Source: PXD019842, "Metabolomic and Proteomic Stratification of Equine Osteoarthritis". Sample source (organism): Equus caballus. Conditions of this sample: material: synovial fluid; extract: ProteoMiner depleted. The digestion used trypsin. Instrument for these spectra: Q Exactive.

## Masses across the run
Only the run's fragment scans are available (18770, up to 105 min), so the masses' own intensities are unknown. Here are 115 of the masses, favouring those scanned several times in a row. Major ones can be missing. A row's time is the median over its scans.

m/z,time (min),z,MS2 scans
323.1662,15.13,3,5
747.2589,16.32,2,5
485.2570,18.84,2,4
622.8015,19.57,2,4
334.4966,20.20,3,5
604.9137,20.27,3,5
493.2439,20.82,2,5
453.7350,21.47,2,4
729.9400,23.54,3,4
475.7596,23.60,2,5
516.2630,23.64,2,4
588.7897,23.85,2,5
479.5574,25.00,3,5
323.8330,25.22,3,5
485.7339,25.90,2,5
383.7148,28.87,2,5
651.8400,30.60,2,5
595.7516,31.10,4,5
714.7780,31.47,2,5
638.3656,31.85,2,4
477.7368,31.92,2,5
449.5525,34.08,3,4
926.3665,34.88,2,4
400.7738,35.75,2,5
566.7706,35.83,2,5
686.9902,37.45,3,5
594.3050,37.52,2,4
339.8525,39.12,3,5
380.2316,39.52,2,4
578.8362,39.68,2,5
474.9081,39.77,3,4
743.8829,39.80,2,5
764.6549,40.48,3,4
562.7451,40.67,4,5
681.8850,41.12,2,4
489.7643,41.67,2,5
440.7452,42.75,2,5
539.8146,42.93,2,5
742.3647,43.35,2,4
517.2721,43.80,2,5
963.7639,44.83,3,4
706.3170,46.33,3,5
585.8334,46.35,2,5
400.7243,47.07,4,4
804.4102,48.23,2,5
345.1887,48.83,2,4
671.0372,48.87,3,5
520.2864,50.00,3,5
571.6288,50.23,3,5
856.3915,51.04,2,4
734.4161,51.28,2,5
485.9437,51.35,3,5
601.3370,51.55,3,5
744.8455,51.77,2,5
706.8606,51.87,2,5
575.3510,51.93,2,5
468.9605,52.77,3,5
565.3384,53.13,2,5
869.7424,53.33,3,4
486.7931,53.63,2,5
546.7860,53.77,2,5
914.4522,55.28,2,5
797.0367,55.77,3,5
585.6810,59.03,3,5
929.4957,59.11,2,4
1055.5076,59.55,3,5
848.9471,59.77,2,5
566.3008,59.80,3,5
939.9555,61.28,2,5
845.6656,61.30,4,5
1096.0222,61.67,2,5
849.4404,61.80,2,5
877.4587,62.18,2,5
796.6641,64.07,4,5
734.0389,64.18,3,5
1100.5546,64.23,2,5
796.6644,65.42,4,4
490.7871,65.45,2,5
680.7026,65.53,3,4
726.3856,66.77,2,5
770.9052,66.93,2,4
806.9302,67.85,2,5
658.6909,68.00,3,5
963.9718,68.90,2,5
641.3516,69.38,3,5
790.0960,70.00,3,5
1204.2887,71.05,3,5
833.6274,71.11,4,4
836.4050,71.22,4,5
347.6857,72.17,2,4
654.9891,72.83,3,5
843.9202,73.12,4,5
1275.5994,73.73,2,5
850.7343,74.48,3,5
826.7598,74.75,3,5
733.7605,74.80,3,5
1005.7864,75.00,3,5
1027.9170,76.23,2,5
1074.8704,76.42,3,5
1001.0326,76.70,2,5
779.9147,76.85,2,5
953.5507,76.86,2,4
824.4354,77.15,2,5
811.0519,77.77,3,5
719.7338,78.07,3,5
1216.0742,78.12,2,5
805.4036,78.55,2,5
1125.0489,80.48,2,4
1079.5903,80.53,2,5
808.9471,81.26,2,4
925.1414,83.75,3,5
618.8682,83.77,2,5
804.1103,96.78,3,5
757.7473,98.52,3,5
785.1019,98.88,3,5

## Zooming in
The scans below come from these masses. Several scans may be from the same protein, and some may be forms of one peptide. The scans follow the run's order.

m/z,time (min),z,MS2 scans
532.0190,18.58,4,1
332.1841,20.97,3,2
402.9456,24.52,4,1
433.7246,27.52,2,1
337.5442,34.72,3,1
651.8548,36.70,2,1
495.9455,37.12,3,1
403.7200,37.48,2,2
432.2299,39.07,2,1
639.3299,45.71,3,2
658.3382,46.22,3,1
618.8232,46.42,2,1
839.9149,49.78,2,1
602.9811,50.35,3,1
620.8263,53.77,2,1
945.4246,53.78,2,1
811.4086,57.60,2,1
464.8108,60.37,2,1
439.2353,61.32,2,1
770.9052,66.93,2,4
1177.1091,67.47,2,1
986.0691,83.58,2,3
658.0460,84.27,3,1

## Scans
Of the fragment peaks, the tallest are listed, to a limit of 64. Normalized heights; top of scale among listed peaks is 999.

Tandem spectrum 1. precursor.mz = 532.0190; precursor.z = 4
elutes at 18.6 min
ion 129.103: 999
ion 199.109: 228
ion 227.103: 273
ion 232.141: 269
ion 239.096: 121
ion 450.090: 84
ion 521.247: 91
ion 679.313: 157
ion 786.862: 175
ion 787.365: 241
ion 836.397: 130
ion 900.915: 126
Fragment annotation: {"232.14": "y2", "521.25": "y9++", "679.31": "y12++", "786.86": "y14++", "787.37": "y14++ isotope", "836.40": "y15++", "900.92": "y16++"}
Candidate sequences:
1. VKPEVSQSTQAHESNRDGR, 90%

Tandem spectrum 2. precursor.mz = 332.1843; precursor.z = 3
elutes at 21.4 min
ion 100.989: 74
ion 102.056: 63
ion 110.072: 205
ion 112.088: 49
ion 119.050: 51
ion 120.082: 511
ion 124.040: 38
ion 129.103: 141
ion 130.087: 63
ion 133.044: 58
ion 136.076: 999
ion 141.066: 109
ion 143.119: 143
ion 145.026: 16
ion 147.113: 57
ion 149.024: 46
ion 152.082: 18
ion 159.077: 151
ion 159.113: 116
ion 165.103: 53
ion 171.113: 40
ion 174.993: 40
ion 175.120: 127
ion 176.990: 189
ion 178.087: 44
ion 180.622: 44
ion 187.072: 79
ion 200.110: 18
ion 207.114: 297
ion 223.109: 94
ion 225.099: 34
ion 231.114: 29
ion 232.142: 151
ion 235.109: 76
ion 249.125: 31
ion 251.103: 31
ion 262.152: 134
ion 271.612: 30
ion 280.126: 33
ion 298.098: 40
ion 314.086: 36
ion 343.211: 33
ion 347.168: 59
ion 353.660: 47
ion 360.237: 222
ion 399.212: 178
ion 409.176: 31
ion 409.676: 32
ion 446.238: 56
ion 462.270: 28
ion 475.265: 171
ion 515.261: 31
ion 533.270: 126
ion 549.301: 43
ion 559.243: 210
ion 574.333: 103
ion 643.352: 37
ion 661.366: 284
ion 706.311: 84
Fragment annotation: {"112.09": "immonium R-NH3", "129.10": "y1-H2O", "130.09": "y1-NH3", "136.08": "immonium Y", "143.12": "a2", "147.11": "y1", "171.11": "b2", "180.62": "y3++", "343.21": "y3-NH3", "360.24": "y3", "475.27": "y4", "574.33": "y5", "643.35": "y6-H2O", "661.37": "y6"}
Candidate sequences:
1. VAYSVDGRK, 99%

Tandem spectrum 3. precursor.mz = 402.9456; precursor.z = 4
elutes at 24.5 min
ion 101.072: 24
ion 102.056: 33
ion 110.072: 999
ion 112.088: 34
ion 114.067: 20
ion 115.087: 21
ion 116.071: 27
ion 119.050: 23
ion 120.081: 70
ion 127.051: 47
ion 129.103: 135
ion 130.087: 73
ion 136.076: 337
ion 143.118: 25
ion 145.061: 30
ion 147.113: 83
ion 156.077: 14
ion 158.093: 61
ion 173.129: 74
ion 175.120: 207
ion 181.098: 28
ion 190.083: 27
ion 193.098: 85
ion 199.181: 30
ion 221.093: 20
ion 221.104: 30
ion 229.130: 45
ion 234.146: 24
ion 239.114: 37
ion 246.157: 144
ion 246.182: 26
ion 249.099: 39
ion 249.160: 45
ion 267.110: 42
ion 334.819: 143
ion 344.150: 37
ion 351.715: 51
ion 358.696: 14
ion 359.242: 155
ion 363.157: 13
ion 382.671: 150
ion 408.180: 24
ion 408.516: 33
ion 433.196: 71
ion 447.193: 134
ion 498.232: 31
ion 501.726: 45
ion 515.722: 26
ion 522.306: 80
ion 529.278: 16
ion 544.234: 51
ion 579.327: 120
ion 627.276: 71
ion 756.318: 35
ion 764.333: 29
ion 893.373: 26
Fragment annotation: {"102.06": "immonium E", "110.07": "immonium H", "112.09": "immonium R-NH3", "136.08": "immonium Y", "158.09": "y1-NH3", "175.12": "y1", "193.10": "internal GY-CO", "221.09": "internal GY", "229.13": "y2-NH3", "239.11": "a2", "246.16": "y2", "249.10": "b2-H2O", "267.11": "b2", "344.15": "b8+++", "358.70": "y6++", "359.24": "y3", "363.16": "b9+++", "382.67": "b6++", "447.19": "b7++", "498.23": "internal ERPD", "515.72": "b8++", "522.31": "y4", "544.23": "b9++", "579.33": "y5", "764.33": "b6", "893.37": "b7"}
Candidate sequences:
1. HEERPDEHGYIAR, 99%

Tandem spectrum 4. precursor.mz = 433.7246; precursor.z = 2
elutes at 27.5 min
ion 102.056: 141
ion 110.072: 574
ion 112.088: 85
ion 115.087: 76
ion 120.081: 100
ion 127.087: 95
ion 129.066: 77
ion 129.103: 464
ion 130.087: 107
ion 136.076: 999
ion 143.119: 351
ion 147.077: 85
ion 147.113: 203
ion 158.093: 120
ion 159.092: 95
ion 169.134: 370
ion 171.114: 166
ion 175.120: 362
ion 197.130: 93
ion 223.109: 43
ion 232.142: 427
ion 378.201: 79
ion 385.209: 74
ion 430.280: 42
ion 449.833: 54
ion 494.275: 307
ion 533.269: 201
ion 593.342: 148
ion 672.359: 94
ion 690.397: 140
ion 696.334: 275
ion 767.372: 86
Compared with scan 2, the neutral mass is about 128.10 Da lighter. The peaks in common include that scan's b2. Shifted by that mass: scan 2's y3 to 232.14 (y2 here), y6 to 533.27 (y5 here).
Fragment annotation: {"112.09": "immonium R-NH3", "136.08": "immonium Y", "143.12": "a2", "158.09": "y1-NH3", "171.11": "b2", "175.12": "y1", "232.14": "y2", "533.27": "y5", "696.33": "y6", "767.37": "y7"}
Candidate sequences:
1. VAYSVDGR, 99%

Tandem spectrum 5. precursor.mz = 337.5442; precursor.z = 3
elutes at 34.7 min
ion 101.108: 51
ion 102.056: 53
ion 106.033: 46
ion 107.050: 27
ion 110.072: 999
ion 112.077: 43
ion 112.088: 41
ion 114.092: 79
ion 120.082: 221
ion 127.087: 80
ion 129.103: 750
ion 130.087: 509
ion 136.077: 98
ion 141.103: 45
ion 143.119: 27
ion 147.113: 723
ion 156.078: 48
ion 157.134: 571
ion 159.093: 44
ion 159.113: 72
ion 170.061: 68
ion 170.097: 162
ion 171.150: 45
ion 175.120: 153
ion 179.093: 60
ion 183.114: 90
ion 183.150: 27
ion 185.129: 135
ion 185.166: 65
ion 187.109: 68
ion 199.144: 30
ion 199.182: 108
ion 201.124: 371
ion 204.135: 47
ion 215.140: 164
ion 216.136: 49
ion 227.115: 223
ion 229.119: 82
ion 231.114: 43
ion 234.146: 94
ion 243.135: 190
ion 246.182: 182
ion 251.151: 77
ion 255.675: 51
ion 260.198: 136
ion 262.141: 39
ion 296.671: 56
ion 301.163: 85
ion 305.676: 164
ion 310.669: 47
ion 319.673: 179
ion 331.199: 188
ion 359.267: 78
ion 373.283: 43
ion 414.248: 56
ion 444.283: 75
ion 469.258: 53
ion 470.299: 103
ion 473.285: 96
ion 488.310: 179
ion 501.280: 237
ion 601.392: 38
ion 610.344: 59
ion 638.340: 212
Fragment annotation: none
Candidate sequences: none found

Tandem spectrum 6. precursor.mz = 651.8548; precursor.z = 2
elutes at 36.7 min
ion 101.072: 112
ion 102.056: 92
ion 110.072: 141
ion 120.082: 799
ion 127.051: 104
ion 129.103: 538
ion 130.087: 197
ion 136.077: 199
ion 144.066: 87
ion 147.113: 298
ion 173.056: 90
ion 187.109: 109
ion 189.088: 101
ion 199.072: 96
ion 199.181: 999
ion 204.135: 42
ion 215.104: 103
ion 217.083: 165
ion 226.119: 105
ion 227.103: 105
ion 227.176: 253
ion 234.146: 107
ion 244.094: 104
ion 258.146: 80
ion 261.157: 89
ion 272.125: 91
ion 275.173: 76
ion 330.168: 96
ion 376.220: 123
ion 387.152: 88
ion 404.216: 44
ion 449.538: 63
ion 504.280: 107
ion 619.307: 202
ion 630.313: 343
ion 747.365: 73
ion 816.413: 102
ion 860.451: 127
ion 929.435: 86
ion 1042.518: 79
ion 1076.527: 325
Fragment annotation: {"101.07": "immonium Q", "129.10": "y1-H2O", "130.09": "y1-NH3", "147.11": "y1", "189.09": "internal TD-CO", "199.07": "internal TD-H2O", "199.18": "a2", "217.08": "internal TD", "227.18": "b2", "244.09": "internal QD", "258.15": "y2-NH3", "275.17": "y2", "330.17": "internal ITD", "376.22": "y3", "504.28": "y4", "619.31": "y5", "747.37": "y6", "860.45": "y7", "1076.53": "y9"}
Candidate sequences:
1. LITDLQDQTQK, 99%
Probably mixed in: GDVDVSVPEAEGK (2+, m/z 651.32): b2 173.06, y2 204.14, b3 272.13, b4 387.15, y4 404.22, y6 630.31, y8 816.41

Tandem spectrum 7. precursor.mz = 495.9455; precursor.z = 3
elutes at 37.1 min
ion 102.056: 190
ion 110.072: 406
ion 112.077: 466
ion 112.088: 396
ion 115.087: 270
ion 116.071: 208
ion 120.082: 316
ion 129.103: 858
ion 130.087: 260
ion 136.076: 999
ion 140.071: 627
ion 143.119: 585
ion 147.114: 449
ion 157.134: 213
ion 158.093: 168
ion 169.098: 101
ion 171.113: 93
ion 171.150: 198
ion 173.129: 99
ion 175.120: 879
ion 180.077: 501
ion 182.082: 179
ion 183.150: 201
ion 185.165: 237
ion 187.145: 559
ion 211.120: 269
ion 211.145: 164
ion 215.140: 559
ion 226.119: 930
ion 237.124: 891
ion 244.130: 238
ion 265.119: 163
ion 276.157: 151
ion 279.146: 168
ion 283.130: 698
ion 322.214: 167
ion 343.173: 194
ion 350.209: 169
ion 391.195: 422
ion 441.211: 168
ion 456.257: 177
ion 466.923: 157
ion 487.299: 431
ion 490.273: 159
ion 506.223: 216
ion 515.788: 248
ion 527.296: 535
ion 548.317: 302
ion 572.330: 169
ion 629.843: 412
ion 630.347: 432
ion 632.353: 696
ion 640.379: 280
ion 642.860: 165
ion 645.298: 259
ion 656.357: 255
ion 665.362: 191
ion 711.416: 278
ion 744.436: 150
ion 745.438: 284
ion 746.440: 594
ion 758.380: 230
Fragment annotation: {"102.06": "immonium E", "112.09": "immonium R-NH3", "158.09": "y1-NH3", "175.12": "y1", "211.12": "b2-NH3", "343.17": "b3", "391.20": "y3", "456.26": "b4", "490.27": "precursor-NH3+++", "506.22": "y4", "515.79": "y9++", "527.30": "b5", "548.32": "b10++", "572.33": "y10++", "629.84": "y11++", "630.35": "y11++ isotope", "640.38": "b6", "645.30": "y5-NH3", "656.36": "b12++", "711.42": "b7", "758.38": "y6-NH3"}
Candidate sequences:
1. ARDLALAIRDSER, 99%

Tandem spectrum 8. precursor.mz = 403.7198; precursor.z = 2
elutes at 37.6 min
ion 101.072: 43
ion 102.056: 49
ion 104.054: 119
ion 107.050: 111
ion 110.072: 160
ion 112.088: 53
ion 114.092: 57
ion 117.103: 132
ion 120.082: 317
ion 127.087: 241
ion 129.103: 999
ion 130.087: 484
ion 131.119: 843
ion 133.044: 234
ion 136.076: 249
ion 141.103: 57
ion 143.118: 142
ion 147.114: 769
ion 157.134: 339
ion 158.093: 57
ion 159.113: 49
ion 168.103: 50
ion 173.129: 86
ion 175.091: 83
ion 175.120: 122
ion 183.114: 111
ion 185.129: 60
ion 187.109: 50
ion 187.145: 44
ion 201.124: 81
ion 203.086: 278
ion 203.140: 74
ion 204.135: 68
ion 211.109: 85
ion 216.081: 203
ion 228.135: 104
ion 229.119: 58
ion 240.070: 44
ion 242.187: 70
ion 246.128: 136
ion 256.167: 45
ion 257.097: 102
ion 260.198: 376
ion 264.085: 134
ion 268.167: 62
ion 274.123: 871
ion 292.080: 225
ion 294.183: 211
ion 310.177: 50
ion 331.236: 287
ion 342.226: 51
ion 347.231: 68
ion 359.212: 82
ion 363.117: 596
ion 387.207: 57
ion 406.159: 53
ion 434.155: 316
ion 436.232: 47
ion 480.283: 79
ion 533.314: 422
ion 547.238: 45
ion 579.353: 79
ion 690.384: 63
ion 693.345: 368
Fragment annotation: {"104.05": "immonium M", "129.10": "y1-H2O", "130.09": "y1-NH3", "133.04": "immonium C(cam)", "147.11": "y1", "242.19": "y2-H2O", "246.13": "a2", "256.17": "internal AAL", "260.20": "y2", "274.12": "b2", "331.24": "y3", "363.12": "internal C(+57.02)MA", "387.21": "internal MAAL", "434.16": "internal C(+57.02)MAA", "533.31": "y5", "547.24": "b5", "693.35": "y6"}
Candidate sequences:
1. LC(+57.02)MAALK, 95%

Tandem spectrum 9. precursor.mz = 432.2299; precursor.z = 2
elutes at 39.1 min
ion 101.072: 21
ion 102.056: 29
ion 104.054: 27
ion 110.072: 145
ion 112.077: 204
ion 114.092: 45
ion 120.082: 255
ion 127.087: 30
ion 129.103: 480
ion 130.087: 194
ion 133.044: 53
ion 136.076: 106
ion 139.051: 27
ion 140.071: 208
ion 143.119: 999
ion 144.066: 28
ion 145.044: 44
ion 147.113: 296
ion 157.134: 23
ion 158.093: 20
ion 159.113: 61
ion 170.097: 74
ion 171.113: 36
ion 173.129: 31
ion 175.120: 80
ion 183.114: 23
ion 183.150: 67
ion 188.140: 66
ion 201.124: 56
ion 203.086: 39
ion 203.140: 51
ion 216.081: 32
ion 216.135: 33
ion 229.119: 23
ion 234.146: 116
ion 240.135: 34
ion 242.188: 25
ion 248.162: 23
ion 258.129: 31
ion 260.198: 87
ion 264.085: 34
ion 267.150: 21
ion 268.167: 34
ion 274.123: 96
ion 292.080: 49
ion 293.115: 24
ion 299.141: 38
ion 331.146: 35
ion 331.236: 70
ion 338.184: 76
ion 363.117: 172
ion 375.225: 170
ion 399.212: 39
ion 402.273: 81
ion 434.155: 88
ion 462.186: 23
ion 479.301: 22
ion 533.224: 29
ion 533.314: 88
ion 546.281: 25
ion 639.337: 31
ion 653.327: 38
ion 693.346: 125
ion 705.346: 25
Compared with scan 8, this peptide measures about 57.02 Da heavier. The peaks in common include that scan's y1, y2, y3, y5 and y6. Moved by the same mass: that scan's b2 to 331.15.
Fragment annotation: {"104.05": "immonium M", "129.10": "y1-H2O", "130.09": "y1-NH3", "133.04": "immonium C(cam)", "143.12": "a1", "147.11": "y1", "171.11": "b1", "242.19": "y2-H2O", "260.20": "y2", "274.12": "internal MAA", "331.15": "b2", "331.24": "y3", "363.12": "internal C(+57.02)MA", "402.27": "y4", "434.16": "internal C(+57.02)MAA", "462.19": "b3", "533.22": "b4", "533.31": "y5", "693.35": "y6"}
Candidate sequences:
1. (+57.02)-LC(+57.02)MAALK, 90%

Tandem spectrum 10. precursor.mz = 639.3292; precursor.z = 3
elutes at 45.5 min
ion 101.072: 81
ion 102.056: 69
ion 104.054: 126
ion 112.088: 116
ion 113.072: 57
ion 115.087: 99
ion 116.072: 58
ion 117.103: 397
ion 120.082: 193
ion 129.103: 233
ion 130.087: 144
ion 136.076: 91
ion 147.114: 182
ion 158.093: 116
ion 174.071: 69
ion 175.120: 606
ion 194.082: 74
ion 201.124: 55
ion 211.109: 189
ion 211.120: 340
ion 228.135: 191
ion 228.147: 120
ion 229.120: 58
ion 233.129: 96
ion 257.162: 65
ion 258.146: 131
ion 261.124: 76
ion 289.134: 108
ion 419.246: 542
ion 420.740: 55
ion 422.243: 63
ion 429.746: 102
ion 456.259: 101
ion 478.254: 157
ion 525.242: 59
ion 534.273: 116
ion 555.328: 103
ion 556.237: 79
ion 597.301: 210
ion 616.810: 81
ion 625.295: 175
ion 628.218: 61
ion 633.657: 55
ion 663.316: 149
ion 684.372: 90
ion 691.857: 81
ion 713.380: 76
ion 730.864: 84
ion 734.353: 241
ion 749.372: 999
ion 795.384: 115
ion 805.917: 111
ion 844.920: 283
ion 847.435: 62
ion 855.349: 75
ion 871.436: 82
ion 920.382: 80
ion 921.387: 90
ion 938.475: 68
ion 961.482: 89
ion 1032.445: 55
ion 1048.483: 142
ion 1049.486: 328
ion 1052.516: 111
Fragment annotation: {"102.06": "immonium E", "104.05": "immonium M", "112.09": "immonium R-NH3", "158.09": "y1-NH3", "175.12": "y1", "201.12": "internal VE-CO", "211.11": "internal VE-H2O", "211.12": "b2-NH3", "228.14": "internal NL", "228.15": "b2", "229.12": "internal VE", "289.13": "y2-NH3", "419.25": "y3", "420.74": "b7++", "456.26": "b4", "478.25": "b8++", "534.27": "y4", "555.33": "b5", "616.81": "y10++", "633.66": "precursor-NH3+++", "663.32": "y5", "684.37": "b6", "691.86": "b12++", "730.86": "y12++", "734.35": "y6", "749.37": "b13++", "795.38": "y13++", "805.92": "b14++", "844.92": "y14++", "847.44": "y7", "871.44": "b15++", "938.48": "b8-NH3", "961.48": "y8", "1052.52": "b9-NH3"}
Candidate sequences:
1. ARVEVERDNLAEDIMR, 99%

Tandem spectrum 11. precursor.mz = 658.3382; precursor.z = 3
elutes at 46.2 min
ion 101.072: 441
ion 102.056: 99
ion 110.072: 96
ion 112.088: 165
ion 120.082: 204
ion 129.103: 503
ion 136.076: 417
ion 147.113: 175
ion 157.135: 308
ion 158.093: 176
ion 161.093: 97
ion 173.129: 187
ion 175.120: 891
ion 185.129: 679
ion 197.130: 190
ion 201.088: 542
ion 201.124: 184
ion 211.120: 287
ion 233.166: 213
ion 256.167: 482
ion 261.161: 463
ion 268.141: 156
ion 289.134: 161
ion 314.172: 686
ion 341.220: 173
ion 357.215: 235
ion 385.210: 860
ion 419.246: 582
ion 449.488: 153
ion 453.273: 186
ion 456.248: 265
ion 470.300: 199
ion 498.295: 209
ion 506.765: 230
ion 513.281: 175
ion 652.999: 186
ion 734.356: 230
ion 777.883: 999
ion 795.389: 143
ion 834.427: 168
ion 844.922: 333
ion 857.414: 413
Compared with scan 10, this peptide measures about 57.03 Da heavier. Shared peaks include scan 10's y1, y3, y6, y13++ and y14++. Shifted by that mass, divided by the ion's charge: that scan's b4 to 513.28, b8++ to 506.77, b13++ to 777.88, b14++ to 834.43.
Fragment annotation: {"101.07": "a1", "102.06": "immonium E", "112.09": "immonium R-NH3", "158.09": "y1-NH3", "175.12": "y1", "268.14": "b2-NH3", "289.13": "y2-NH3", "314.17": "internal LAE", "419.25": "y3", "506.77": "b8++", "513.28": "b4", "734.36": "y6", "777.88": "b13++", "795.39": "y13++", "834.43": "b14++", "844.92": "y14++"}
Candidate sequences:
1. (+57.02)-ARVEVERDNLAEDIMR, 60%

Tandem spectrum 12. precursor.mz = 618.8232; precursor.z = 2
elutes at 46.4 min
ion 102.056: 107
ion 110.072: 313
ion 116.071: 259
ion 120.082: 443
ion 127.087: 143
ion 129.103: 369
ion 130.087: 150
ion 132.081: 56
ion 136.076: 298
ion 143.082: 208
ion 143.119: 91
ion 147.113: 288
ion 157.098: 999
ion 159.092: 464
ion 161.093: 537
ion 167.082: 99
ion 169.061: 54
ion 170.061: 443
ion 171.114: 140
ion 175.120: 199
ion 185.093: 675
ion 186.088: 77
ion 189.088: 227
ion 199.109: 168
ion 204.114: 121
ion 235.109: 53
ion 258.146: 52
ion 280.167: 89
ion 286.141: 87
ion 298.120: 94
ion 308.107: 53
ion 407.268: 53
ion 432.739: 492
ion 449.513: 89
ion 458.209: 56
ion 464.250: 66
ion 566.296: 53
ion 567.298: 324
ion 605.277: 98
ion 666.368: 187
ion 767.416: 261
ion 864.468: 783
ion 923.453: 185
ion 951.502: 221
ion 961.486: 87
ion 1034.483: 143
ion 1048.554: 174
Fragment annotation: {"120.08": "immonium F", "129.10": "y1-H2O", "130.09": "y1-NH3", "147.11": "y1", "157.10": "internal SP-CO", "161.09": "a2", "167.08": "internal SP-H2O", "171.11": "internal PT-CO", "185.09": "internal SP", "189.09": "b2", "199.11": "internal PT", "258.15": "a3", "286.14": "b3", "308.11": "internal C(+57.02)F", "407.27": "y3", "432.74": "y7++", "458.21": "internal PTVC(+57.02)", "567.30": "y4", "605.28": "internal PTVC(+57.02)F", "666.37": "y5", "767.42": "y6", "864.47": "y7", "951.50": "y8", "1048.55": "y9"}
Candidate sequences:
1. TSPSPTVC(+57.02)FLK, 99%

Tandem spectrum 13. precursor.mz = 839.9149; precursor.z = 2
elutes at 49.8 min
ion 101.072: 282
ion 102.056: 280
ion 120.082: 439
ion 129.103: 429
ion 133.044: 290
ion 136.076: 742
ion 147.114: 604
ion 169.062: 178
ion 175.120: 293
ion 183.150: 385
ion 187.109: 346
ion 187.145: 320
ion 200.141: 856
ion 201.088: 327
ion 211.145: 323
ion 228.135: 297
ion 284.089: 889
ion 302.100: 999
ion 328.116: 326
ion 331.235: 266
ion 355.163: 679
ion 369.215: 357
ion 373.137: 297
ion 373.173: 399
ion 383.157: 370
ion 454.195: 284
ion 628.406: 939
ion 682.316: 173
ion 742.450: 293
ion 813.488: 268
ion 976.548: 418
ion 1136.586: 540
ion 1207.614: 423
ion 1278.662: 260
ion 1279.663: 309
Fragment annotation: {"102.06": "a1", "129.10": "y1-H2O", "133.04": "immonium C(cam)", "136.08": "immonium Y", "147.11": "y1", "169.06": "b2-H2O", "284.09": "b3-H2O", "302.10": "b3", "331.24": "y3", "369.22": "internal PSLA", "383.16": "b4-H2O", "454.20": "b5-H2O", "628.41": "y6", "742.45": "y7", "813.49": "y8", "976.55": "y9", "1136.59": "y10", "1207.61": "y11", "1278.66": "y12", "1279.66": "y12 isotope"}
Candidate sequences:
1. EGDVAAC(+57.02)YANPSLALK, 99%

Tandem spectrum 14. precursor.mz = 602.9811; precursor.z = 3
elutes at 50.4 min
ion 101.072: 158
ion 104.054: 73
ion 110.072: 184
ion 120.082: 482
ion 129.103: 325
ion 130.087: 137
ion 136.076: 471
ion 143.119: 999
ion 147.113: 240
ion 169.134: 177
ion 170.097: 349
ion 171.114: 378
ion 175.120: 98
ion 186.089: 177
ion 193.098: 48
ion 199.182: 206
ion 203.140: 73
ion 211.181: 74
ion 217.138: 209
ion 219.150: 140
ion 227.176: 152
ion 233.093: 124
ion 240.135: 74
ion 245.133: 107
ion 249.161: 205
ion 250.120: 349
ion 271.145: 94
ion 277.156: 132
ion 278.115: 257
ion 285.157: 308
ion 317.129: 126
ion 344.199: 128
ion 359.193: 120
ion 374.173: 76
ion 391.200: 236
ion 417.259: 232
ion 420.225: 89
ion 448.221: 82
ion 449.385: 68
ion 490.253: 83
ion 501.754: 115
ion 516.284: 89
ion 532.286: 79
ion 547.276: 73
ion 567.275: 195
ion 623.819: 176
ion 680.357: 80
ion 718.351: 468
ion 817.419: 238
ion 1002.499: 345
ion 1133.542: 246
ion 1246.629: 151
Fragment annotation: {"101.07": "immonium Q", "104.05": "immonium M", "129.10": "y1-H2O", "130.09": "y1-NH3", "136.08": "immonium Y", "143.12": "a2", "147.11": "y1", "171.11": "b2", "186.09": "internal GQ", "199.18": "internal II-CO", "217.14": "internal IM-CO", "227.18": "internal II", "245.13": "internal IM", "249.16": "internal YI-CO", "250.12": "internal NY-CO", "277.16": "internal YI", "278.12": "internal NY", "285.16": "b3", "317.13": "internal MGQ", "391.20": "internal LNY", "417.26": "y4", "420.23": "a4", "448.22": "b4", "501.75": "y10++", "532.29": "y5", "567.28": "y11++", "623.82": "y12++", "680.36": "y13++", "718.35": "y7", "817.42": "y8", "1002.50": "y10", "1133.54": "y11", "1246.63": "y12"}
Candidate sequences:
1. GLNYIIMGQVGEDGRGK, 99%

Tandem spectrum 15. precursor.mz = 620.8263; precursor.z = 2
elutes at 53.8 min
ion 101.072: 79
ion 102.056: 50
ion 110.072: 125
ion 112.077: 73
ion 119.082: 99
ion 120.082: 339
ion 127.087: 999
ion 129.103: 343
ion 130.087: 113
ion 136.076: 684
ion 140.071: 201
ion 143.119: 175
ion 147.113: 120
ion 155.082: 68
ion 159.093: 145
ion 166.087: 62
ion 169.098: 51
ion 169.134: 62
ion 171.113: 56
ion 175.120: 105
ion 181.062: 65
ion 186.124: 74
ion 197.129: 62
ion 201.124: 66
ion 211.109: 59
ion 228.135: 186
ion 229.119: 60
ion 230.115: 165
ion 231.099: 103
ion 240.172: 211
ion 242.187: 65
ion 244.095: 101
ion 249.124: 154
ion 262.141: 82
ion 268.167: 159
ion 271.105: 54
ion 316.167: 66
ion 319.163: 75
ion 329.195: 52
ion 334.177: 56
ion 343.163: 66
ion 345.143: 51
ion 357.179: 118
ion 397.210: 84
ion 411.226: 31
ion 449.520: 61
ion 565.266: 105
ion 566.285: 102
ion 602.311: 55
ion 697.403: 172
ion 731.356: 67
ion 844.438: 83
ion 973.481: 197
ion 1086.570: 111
Fragment annotation: {"102.06": "immonium E", "127.09": "a1", "155.08": "b1", "175.12": "y1", "240.17": "a2", "268.17": "b2", "329.20": "y3", "357.18": "y6-H2O++", "397.21": "b3", "602.31": "y5", "731.36": "y6", "844.44": "y7", "973.48": "y8", "1086.57": "y9"}
Candidate sequences:
1. (+57.02)-PLELELC(+57.02)PGR, 80%

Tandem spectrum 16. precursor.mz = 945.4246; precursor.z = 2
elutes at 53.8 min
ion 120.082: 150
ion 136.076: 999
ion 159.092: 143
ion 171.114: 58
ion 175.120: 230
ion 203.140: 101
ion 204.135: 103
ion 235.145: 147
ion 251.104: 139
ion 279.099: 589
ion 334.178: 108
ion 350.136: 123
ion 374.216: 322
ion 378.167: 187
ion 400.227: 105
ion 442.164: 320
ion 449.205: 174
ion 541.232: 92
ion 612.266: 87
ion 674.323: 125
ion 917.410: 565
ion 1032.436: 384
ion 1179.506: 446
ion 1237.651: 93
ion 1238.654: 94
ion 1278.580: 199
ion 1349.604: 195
Fragment annotation: {"120.08": "immonium F", "136.08": "immonium Y", "171.11": "internal VA", "175.12": "y1", "251.10": "a2", "279.10": "b2", "334.18": "internal YVA", "374.22": "y3", "378.17": "internal DYV", "442.16": "b3", "449.21": "internal DYVA", "541.23": "b4", "612.27": "b5", "674.32": "y6", "917.41": "y9", "1032.44": "y10", "1179.51": "y11", "1278.58": "y12", "1349.60": "y13"}
Candidate sequences:
1. YDYVAVFN(+0.98)GGEANDAQR, 99%

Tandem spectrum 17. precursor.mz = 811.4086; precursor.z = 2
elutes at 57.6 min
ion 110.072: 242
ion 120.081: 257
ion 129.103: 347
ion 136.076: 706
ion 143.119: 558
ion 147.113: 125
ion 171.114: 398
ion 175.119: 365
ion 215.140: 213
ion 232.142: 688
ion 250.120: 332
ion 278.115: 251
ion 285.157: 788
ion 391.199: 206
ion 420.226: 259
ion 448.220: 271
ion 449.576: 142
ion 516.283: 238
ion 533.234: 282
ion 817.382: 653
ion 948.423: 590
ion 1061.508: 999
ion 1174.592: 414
Relative to scan 14, the neutral mass is about 185.12 Da lighter. The peaks in common include scan 14's b2, b3 and b4. Shifted by that mass: that scan's y4 to 232.14 (y2 here), y7 to 533.23 (y5 here), y10 to 817.38 (y8 here), y11 to 948.42 (y9 here), y12 to 1061.51 (y10 here).
Fragment annotation: {"136.08": "immonium Y", "143.12": "a2", "171.11": "b2", "175.12": "y1", "232.14": "y2", "250.12": "internal NY-CO", "278.12": "internal NY", "285.16": "b3", "391.20": "internal LNY", "420.23": "a4", "448.22": "b4", "533.23": "y5", "817.38": "y8", "948.42": "y9", "1061.51": "y10", "1174.59": "y11"}
Candidate sequences:
1. GLNYIIMGQVGEDGR, 99%

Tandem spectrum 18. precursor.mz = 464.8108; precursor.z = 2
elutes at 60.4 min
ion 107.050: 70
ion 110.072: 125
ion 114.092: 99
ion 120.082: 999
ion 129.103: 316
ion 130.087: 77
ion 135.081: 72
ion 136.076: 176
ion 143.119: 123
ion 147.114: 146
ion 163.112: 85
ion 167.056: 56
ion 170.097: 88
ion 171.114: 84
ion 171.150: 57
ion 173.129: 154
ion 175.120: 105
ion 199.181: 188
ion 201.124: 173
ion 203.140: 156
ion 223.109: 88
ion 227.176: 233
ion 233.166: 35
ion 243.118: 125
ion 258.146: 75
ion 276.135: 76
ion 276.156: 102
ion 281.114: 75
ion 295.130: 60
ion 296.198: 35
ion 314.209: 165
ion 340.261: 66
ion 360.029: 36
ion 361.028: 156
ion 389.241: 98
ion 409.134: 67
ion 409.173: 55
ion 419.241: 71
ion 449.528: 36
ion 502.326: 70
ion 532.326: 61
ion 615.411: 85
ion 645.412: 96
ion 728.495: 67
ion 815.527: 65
Fragment annotation: {"129.10": "y1-H2O", "130.09": "y1-NH3", "147.11": "y1", "173.13": "a2", "201.12": "b2", "258.15": "y2-H2O", "276.16": "y2", "296.20": "b3-H2O", "314.21": "b3", "340.26": "internal LLL", "389.24": "y3", "502.33": "y4", "615.41": "y5", "728.50": "y6", "815.53": "y7"}
Candidate sequences:
1. LSLLLLEK, 99%

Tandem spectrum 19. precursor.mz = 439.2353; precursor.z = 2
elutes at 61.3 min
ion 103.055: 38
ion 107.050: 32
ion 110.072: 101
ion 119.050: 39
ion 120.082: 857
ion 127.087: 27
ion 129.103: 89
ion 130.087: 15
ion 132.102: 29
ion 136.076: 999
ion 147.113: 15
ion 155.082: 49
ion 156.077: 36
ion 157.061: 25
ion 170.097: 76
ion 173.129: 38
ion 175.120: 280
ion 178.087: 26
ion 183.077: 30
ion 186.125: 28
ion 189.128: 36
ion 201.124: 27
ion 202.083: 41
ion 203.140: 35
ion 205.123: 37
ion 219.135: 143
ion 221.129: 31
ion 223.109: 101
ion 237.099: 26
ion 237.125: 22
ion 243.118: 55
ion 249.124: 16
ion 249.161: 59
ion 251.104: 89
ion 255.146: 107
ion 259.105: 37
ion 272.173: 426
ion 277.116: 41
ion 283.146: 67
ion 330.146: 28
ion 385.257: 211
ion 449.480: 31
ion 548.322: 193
Fragment annotation: {"120.08": "immonium F", "136.08": "immonium Y", "155.08": "a2", "175.12": "y1", "183.08": "b2", "255.15": "y2-NH3", "272.17": "y2", "330.15": "b3", "385.26": "y3", "548.32": "y4"}
Candidate sequences:
1. (-17.03)-QAFYIPR, 98%

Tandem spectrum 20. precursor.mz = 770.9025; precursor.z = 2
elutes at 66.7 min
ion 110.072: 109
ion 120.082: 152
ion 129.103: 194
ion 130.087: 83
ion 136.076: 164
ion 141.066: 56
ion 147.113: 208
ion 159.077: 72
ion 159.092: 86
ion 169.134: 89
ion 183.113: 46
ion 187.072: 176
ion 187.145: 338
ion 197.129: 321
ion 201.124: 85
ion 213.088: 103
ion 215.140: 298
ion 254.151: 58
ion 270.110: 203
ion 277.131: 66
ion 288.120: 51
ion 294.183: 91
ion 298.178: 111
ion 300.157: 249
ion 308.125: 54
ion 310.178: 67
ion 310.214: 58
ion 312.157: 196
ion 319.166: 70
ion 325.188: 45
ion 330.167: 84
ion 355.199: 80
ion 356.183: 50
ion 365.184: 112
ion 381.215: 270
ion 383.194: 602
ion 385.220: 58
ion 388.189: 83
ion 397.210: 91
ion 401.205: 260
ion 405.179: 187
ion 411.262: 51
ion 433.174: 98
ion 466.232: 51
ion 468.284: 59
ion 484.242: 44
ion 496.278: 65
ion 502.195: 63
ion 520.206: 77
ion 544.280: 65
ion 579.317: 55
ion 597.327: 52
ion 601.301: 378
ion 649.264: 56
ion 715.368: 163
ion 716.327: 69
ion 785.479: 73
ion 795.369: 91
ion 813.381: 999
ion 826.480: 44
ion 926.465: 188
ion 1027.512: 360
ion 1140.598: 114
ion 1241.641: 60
Fragment annotation: {"120.08": "immonium F", "129.10": "y1-H2O", "130.09": "y1-NH3", "136.08": "immonium Y", "147.11": "y1", "159.08": "a2", "187.07": "b2", "187.15": "internal LT-CO", "197.13": "internal LT-H2O", "213.09": "internal PD", "215.14": "internal LT", "270.11": "internal PDG", "294.18": "y2", "300.16": "b3", "308.13": "internal GYS", "312.16": "internal DLT-H2O", "330.17": "internal DLT", "381.22": "y3", "383.19": "b4-H2O", "401.21": "b4", "433.17": "internal PDGY", "496.28": "b5-H2O", "520.21": "internal PDGYS", "544.28": "y4", "597.33": "b6-H2O", "601.30": "y5", "716.33": "y6", "795.37": "y7-H2O", "813.38": "y7", "926.47": "y8", "1027.51": "y9", "1140.60": "y10", "1241.64": "y11"}
Candidate sequences:
1. ADLTITLPDGYSFK, 99%

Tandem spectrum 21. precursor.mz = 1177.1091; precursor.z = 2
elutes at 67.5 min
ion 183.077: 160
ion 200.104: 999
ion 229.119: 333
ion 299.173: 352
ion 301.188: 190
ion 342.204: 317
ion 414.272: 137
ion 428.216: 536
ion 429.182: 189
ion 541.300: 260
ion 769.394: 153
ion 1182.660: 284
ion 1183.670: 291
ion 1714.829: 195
Fragment annotation: {"183.08": "b2-NH3", "200.10": "b2", "229.12": "internal VE", "299.17": "b3", "301.19": "y3", "342.20": "internal VEI", "414.27": "y4", "428.22": "b4", "429.18": "internal PAEM", "541.30": "b5", "1182.66": "y11", "1183.67": "y11 isotope"}
Candidate sequences:
1. AQVEIVTDGEEPAEMIQVLGPK, 90%

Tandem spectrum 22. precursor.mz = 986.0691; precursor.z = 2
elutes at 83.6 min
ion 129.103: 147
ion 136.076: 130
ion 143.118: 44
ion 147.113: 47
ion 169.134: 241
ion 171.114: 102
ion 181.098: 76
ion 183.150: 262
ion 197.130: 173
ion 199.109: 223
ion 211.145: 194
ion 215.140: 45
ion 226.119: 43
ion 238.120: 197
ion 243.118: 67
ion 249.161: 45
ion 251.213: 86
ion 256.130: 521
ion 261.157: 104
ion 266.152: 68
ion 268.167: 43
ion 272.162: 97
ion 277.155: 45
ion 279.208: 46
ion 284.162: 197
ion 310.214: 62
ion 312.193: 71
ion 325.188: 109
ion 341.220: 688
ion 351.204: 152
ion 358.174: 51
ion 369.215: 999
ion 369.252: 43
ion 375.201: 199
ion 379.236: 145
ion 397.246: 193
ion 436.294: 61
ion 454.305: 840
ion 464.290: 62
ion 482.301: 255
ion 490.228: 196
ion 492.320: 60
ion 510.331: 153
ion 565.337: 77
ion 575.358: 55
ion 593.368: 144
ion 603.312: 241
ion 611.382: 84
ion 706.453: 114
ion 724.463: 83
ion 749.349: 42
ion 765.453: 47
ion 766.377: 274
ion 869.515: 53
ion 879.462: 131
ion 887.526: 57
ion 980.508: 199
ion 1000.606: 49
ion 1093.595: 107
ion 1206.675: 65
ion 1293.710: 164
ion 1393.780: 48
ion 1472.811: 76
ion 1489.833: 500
Fragment annotation: {"129.10": "y1-H2O", "136.08": "immonium Y", "143.12": "internal GL-CO", "147.11": "y1", "169.13": "internal PV-CO", "171.11": "internal GL", "181.10": "internal PT-H2O", "183.15": "a2", "197.13": "internal PV", "199.11": "internal PT", "211.15": "b2", "215.14": "internal LT", "238.12": "internal PTG-H2O", "249.16": "internal LY-CO", "256.13": "internal PTG", "261.16": "y2", "266.15": "internal PVS-H2O", "268.17": "internal GLP", "272.16": "internal TGL", "277.16": "internal LY", "284.16": "internal PVS", "310.21": "internal LPV", "312.19": "b3", "341.22": "a4", "351.20": "b4-H2O", "358.17": "y3-NH3", "369.22": "b4", "375.20": "y3", "397.25": "internal LPVS", "454.31": "a5", "464.29": "b5-H2O", "482.30": "b5", "490.23": "y4", "510.33": "internal PVSLL", "565.34": "internal PTGLPV", "603.31": "y5", "611.38": "internal PVSLLT", "749.35": "y6-NH3", "765.45": "b8", "766.38": "y6", "879.46": "y7", "980.51": "y8", "1093.60": "y9", "1206.68": "y10", "1293.71": "y11", "1472.81": "y13-NH3", "1489.83": "y13"}
Candidate sequences:
1. LPTGLPVSLLTLYLDNNK, 99%

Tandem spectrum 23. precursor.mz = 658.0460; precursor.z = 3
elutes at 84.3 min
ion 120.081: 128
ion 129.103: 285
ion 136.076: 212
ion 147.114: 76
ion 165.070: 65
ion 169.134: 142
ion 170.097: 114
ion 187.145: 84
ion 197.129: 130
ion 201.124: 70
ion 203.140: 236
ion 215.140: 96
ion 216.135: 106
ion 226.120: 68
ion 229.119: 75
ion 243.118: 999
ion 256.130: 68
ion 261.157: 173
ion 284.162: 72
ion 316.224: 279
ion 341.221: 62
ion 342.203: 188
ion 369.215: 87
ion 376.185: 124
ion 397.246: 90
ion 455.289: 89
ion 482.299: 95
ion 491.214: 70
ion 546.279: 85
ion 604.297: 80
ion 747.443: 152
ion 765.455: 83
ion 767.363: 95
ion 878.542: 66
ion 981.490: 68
Relative to scan 22, the neutral mass is about 0.99 Da heavier. The peaks in common include that scan's b4, b5, b8, y1 and y2. Shifted by that mass: scan 22's y3 to 376.19, y4 to 491.21, y5 to 604.30, y6 to 767.36, y8 to 981.49.
Fragment annotation: {"129.10": "y1-H2O", "136.08": "immonium Y", "147.11": "y1", "256.13": "internal PTG", "261.16": "y2", "284.16": "internal PVS", "341.22": "a4", "369.22": "b4", "376.19": "y3", "397.25": "internal LPVS", "482.30": "b5", "491.21": "y4", "604.30": "y5", "747.44": "b8-H2O", "765.46": "b8", "767.36": "y6", "878.54": "b9", "981.49": "y8"}
Candidate sequences:
1. LPTGLPVSLLTLYLDN(+0.98)NK, 85%

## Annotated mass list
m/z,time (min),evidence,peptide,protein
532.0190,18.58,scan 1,VKPEVSQSTQAHESNRDGR,CORO7
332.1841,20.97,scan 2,VAYSVDGRK,MFGE8
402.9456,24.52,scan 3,HEERPDEHGYIAR,HSPB6
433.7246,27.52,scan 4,VAYSVDGR,MFGE8
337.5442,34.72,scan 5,unlabelled,-
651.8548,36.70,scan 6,LITDLQDQTQK,KIF5B
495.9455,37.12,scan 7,ARDLALAIRDSER,CAPG
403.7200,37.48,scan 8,LC(+57.02)MAALK,Vitamin D-binding protein (F6T0P6)
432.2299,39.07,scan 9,(+57.02)-LC(+57.02)MAALK,Vitamin D-binding protein (F6T0P6)
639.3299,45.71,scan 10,ARVEVERDNLAEDIMR,VIM
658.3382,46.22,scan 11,(+57.02)-ARVEVERDNLAEDIMR (uncertain),"VIM, if the peptide is right"
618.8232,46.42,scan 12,TSPSPTVC(+57.02)FLK,Vitamin D-binding protein (F6T0P6)
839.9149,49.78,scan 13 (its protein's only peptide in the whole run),EGDVAAC(+57.02)YANPSLALK,GALE (rests on one peptide)
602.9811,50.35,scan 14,GLNYIIMGQVGEDGRGK,PCOLCE2
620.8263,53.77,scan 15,(+57.02)-PLELELC(+57.02)PGR (uncertain),"NANS, if the peptide is right"
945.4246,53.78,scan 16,YDYVAVFN(+0.98)GGEANDAQR,PCOLCE2
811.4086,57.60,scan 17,GLNYIIMGQVGEDGR,PCOLCE2
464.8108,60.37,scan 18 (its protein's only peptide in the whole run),LSLLLLEK,TKFC (rests on one peptide)
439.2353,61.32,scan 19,(-17.03)-QAFYIPR,OMD
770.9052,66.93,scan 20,ADLTITLPDGYSFK,Galectin (A0A9L0STW5)
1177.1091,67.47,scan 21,AQVEIVTDGEEPAEMIQVLGPK,CAPG
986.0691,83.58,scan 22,LPTGLPVSLLTLYLDNNK,LUM
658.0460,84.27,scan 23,LPTGLPVSLLTLYLDN(+0.98)NK,LUM

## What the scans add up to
- Scans 2 and 4: 2 peptides of Milk fat globule EGF and factor V/VIII domain containing (MFGE8, F7B0S3). These scans cover residues 274-282 of its 503 residues.
- Scans 7 and 21: 2 peptides of Macrophage-capping protein (CAPG, A0A3Q2H7R9). These scans cover residues 296-308 and 312-333 of its 454 residues.
- Scans 8, 9 and 12: 2 peptides of Vitamin D-binding protein (GC, F6T0P6). These scans cover residues 135-141 and 205-215 of its 488 residues.
- Scans 14, 16 and 17: 3 peptides of Procollagen C-endopeptidase enhancer 2 (PCOLCE2, A0A5F5PKQ8). These scans cover residues 209-225 and 344-360 of its 386 residues.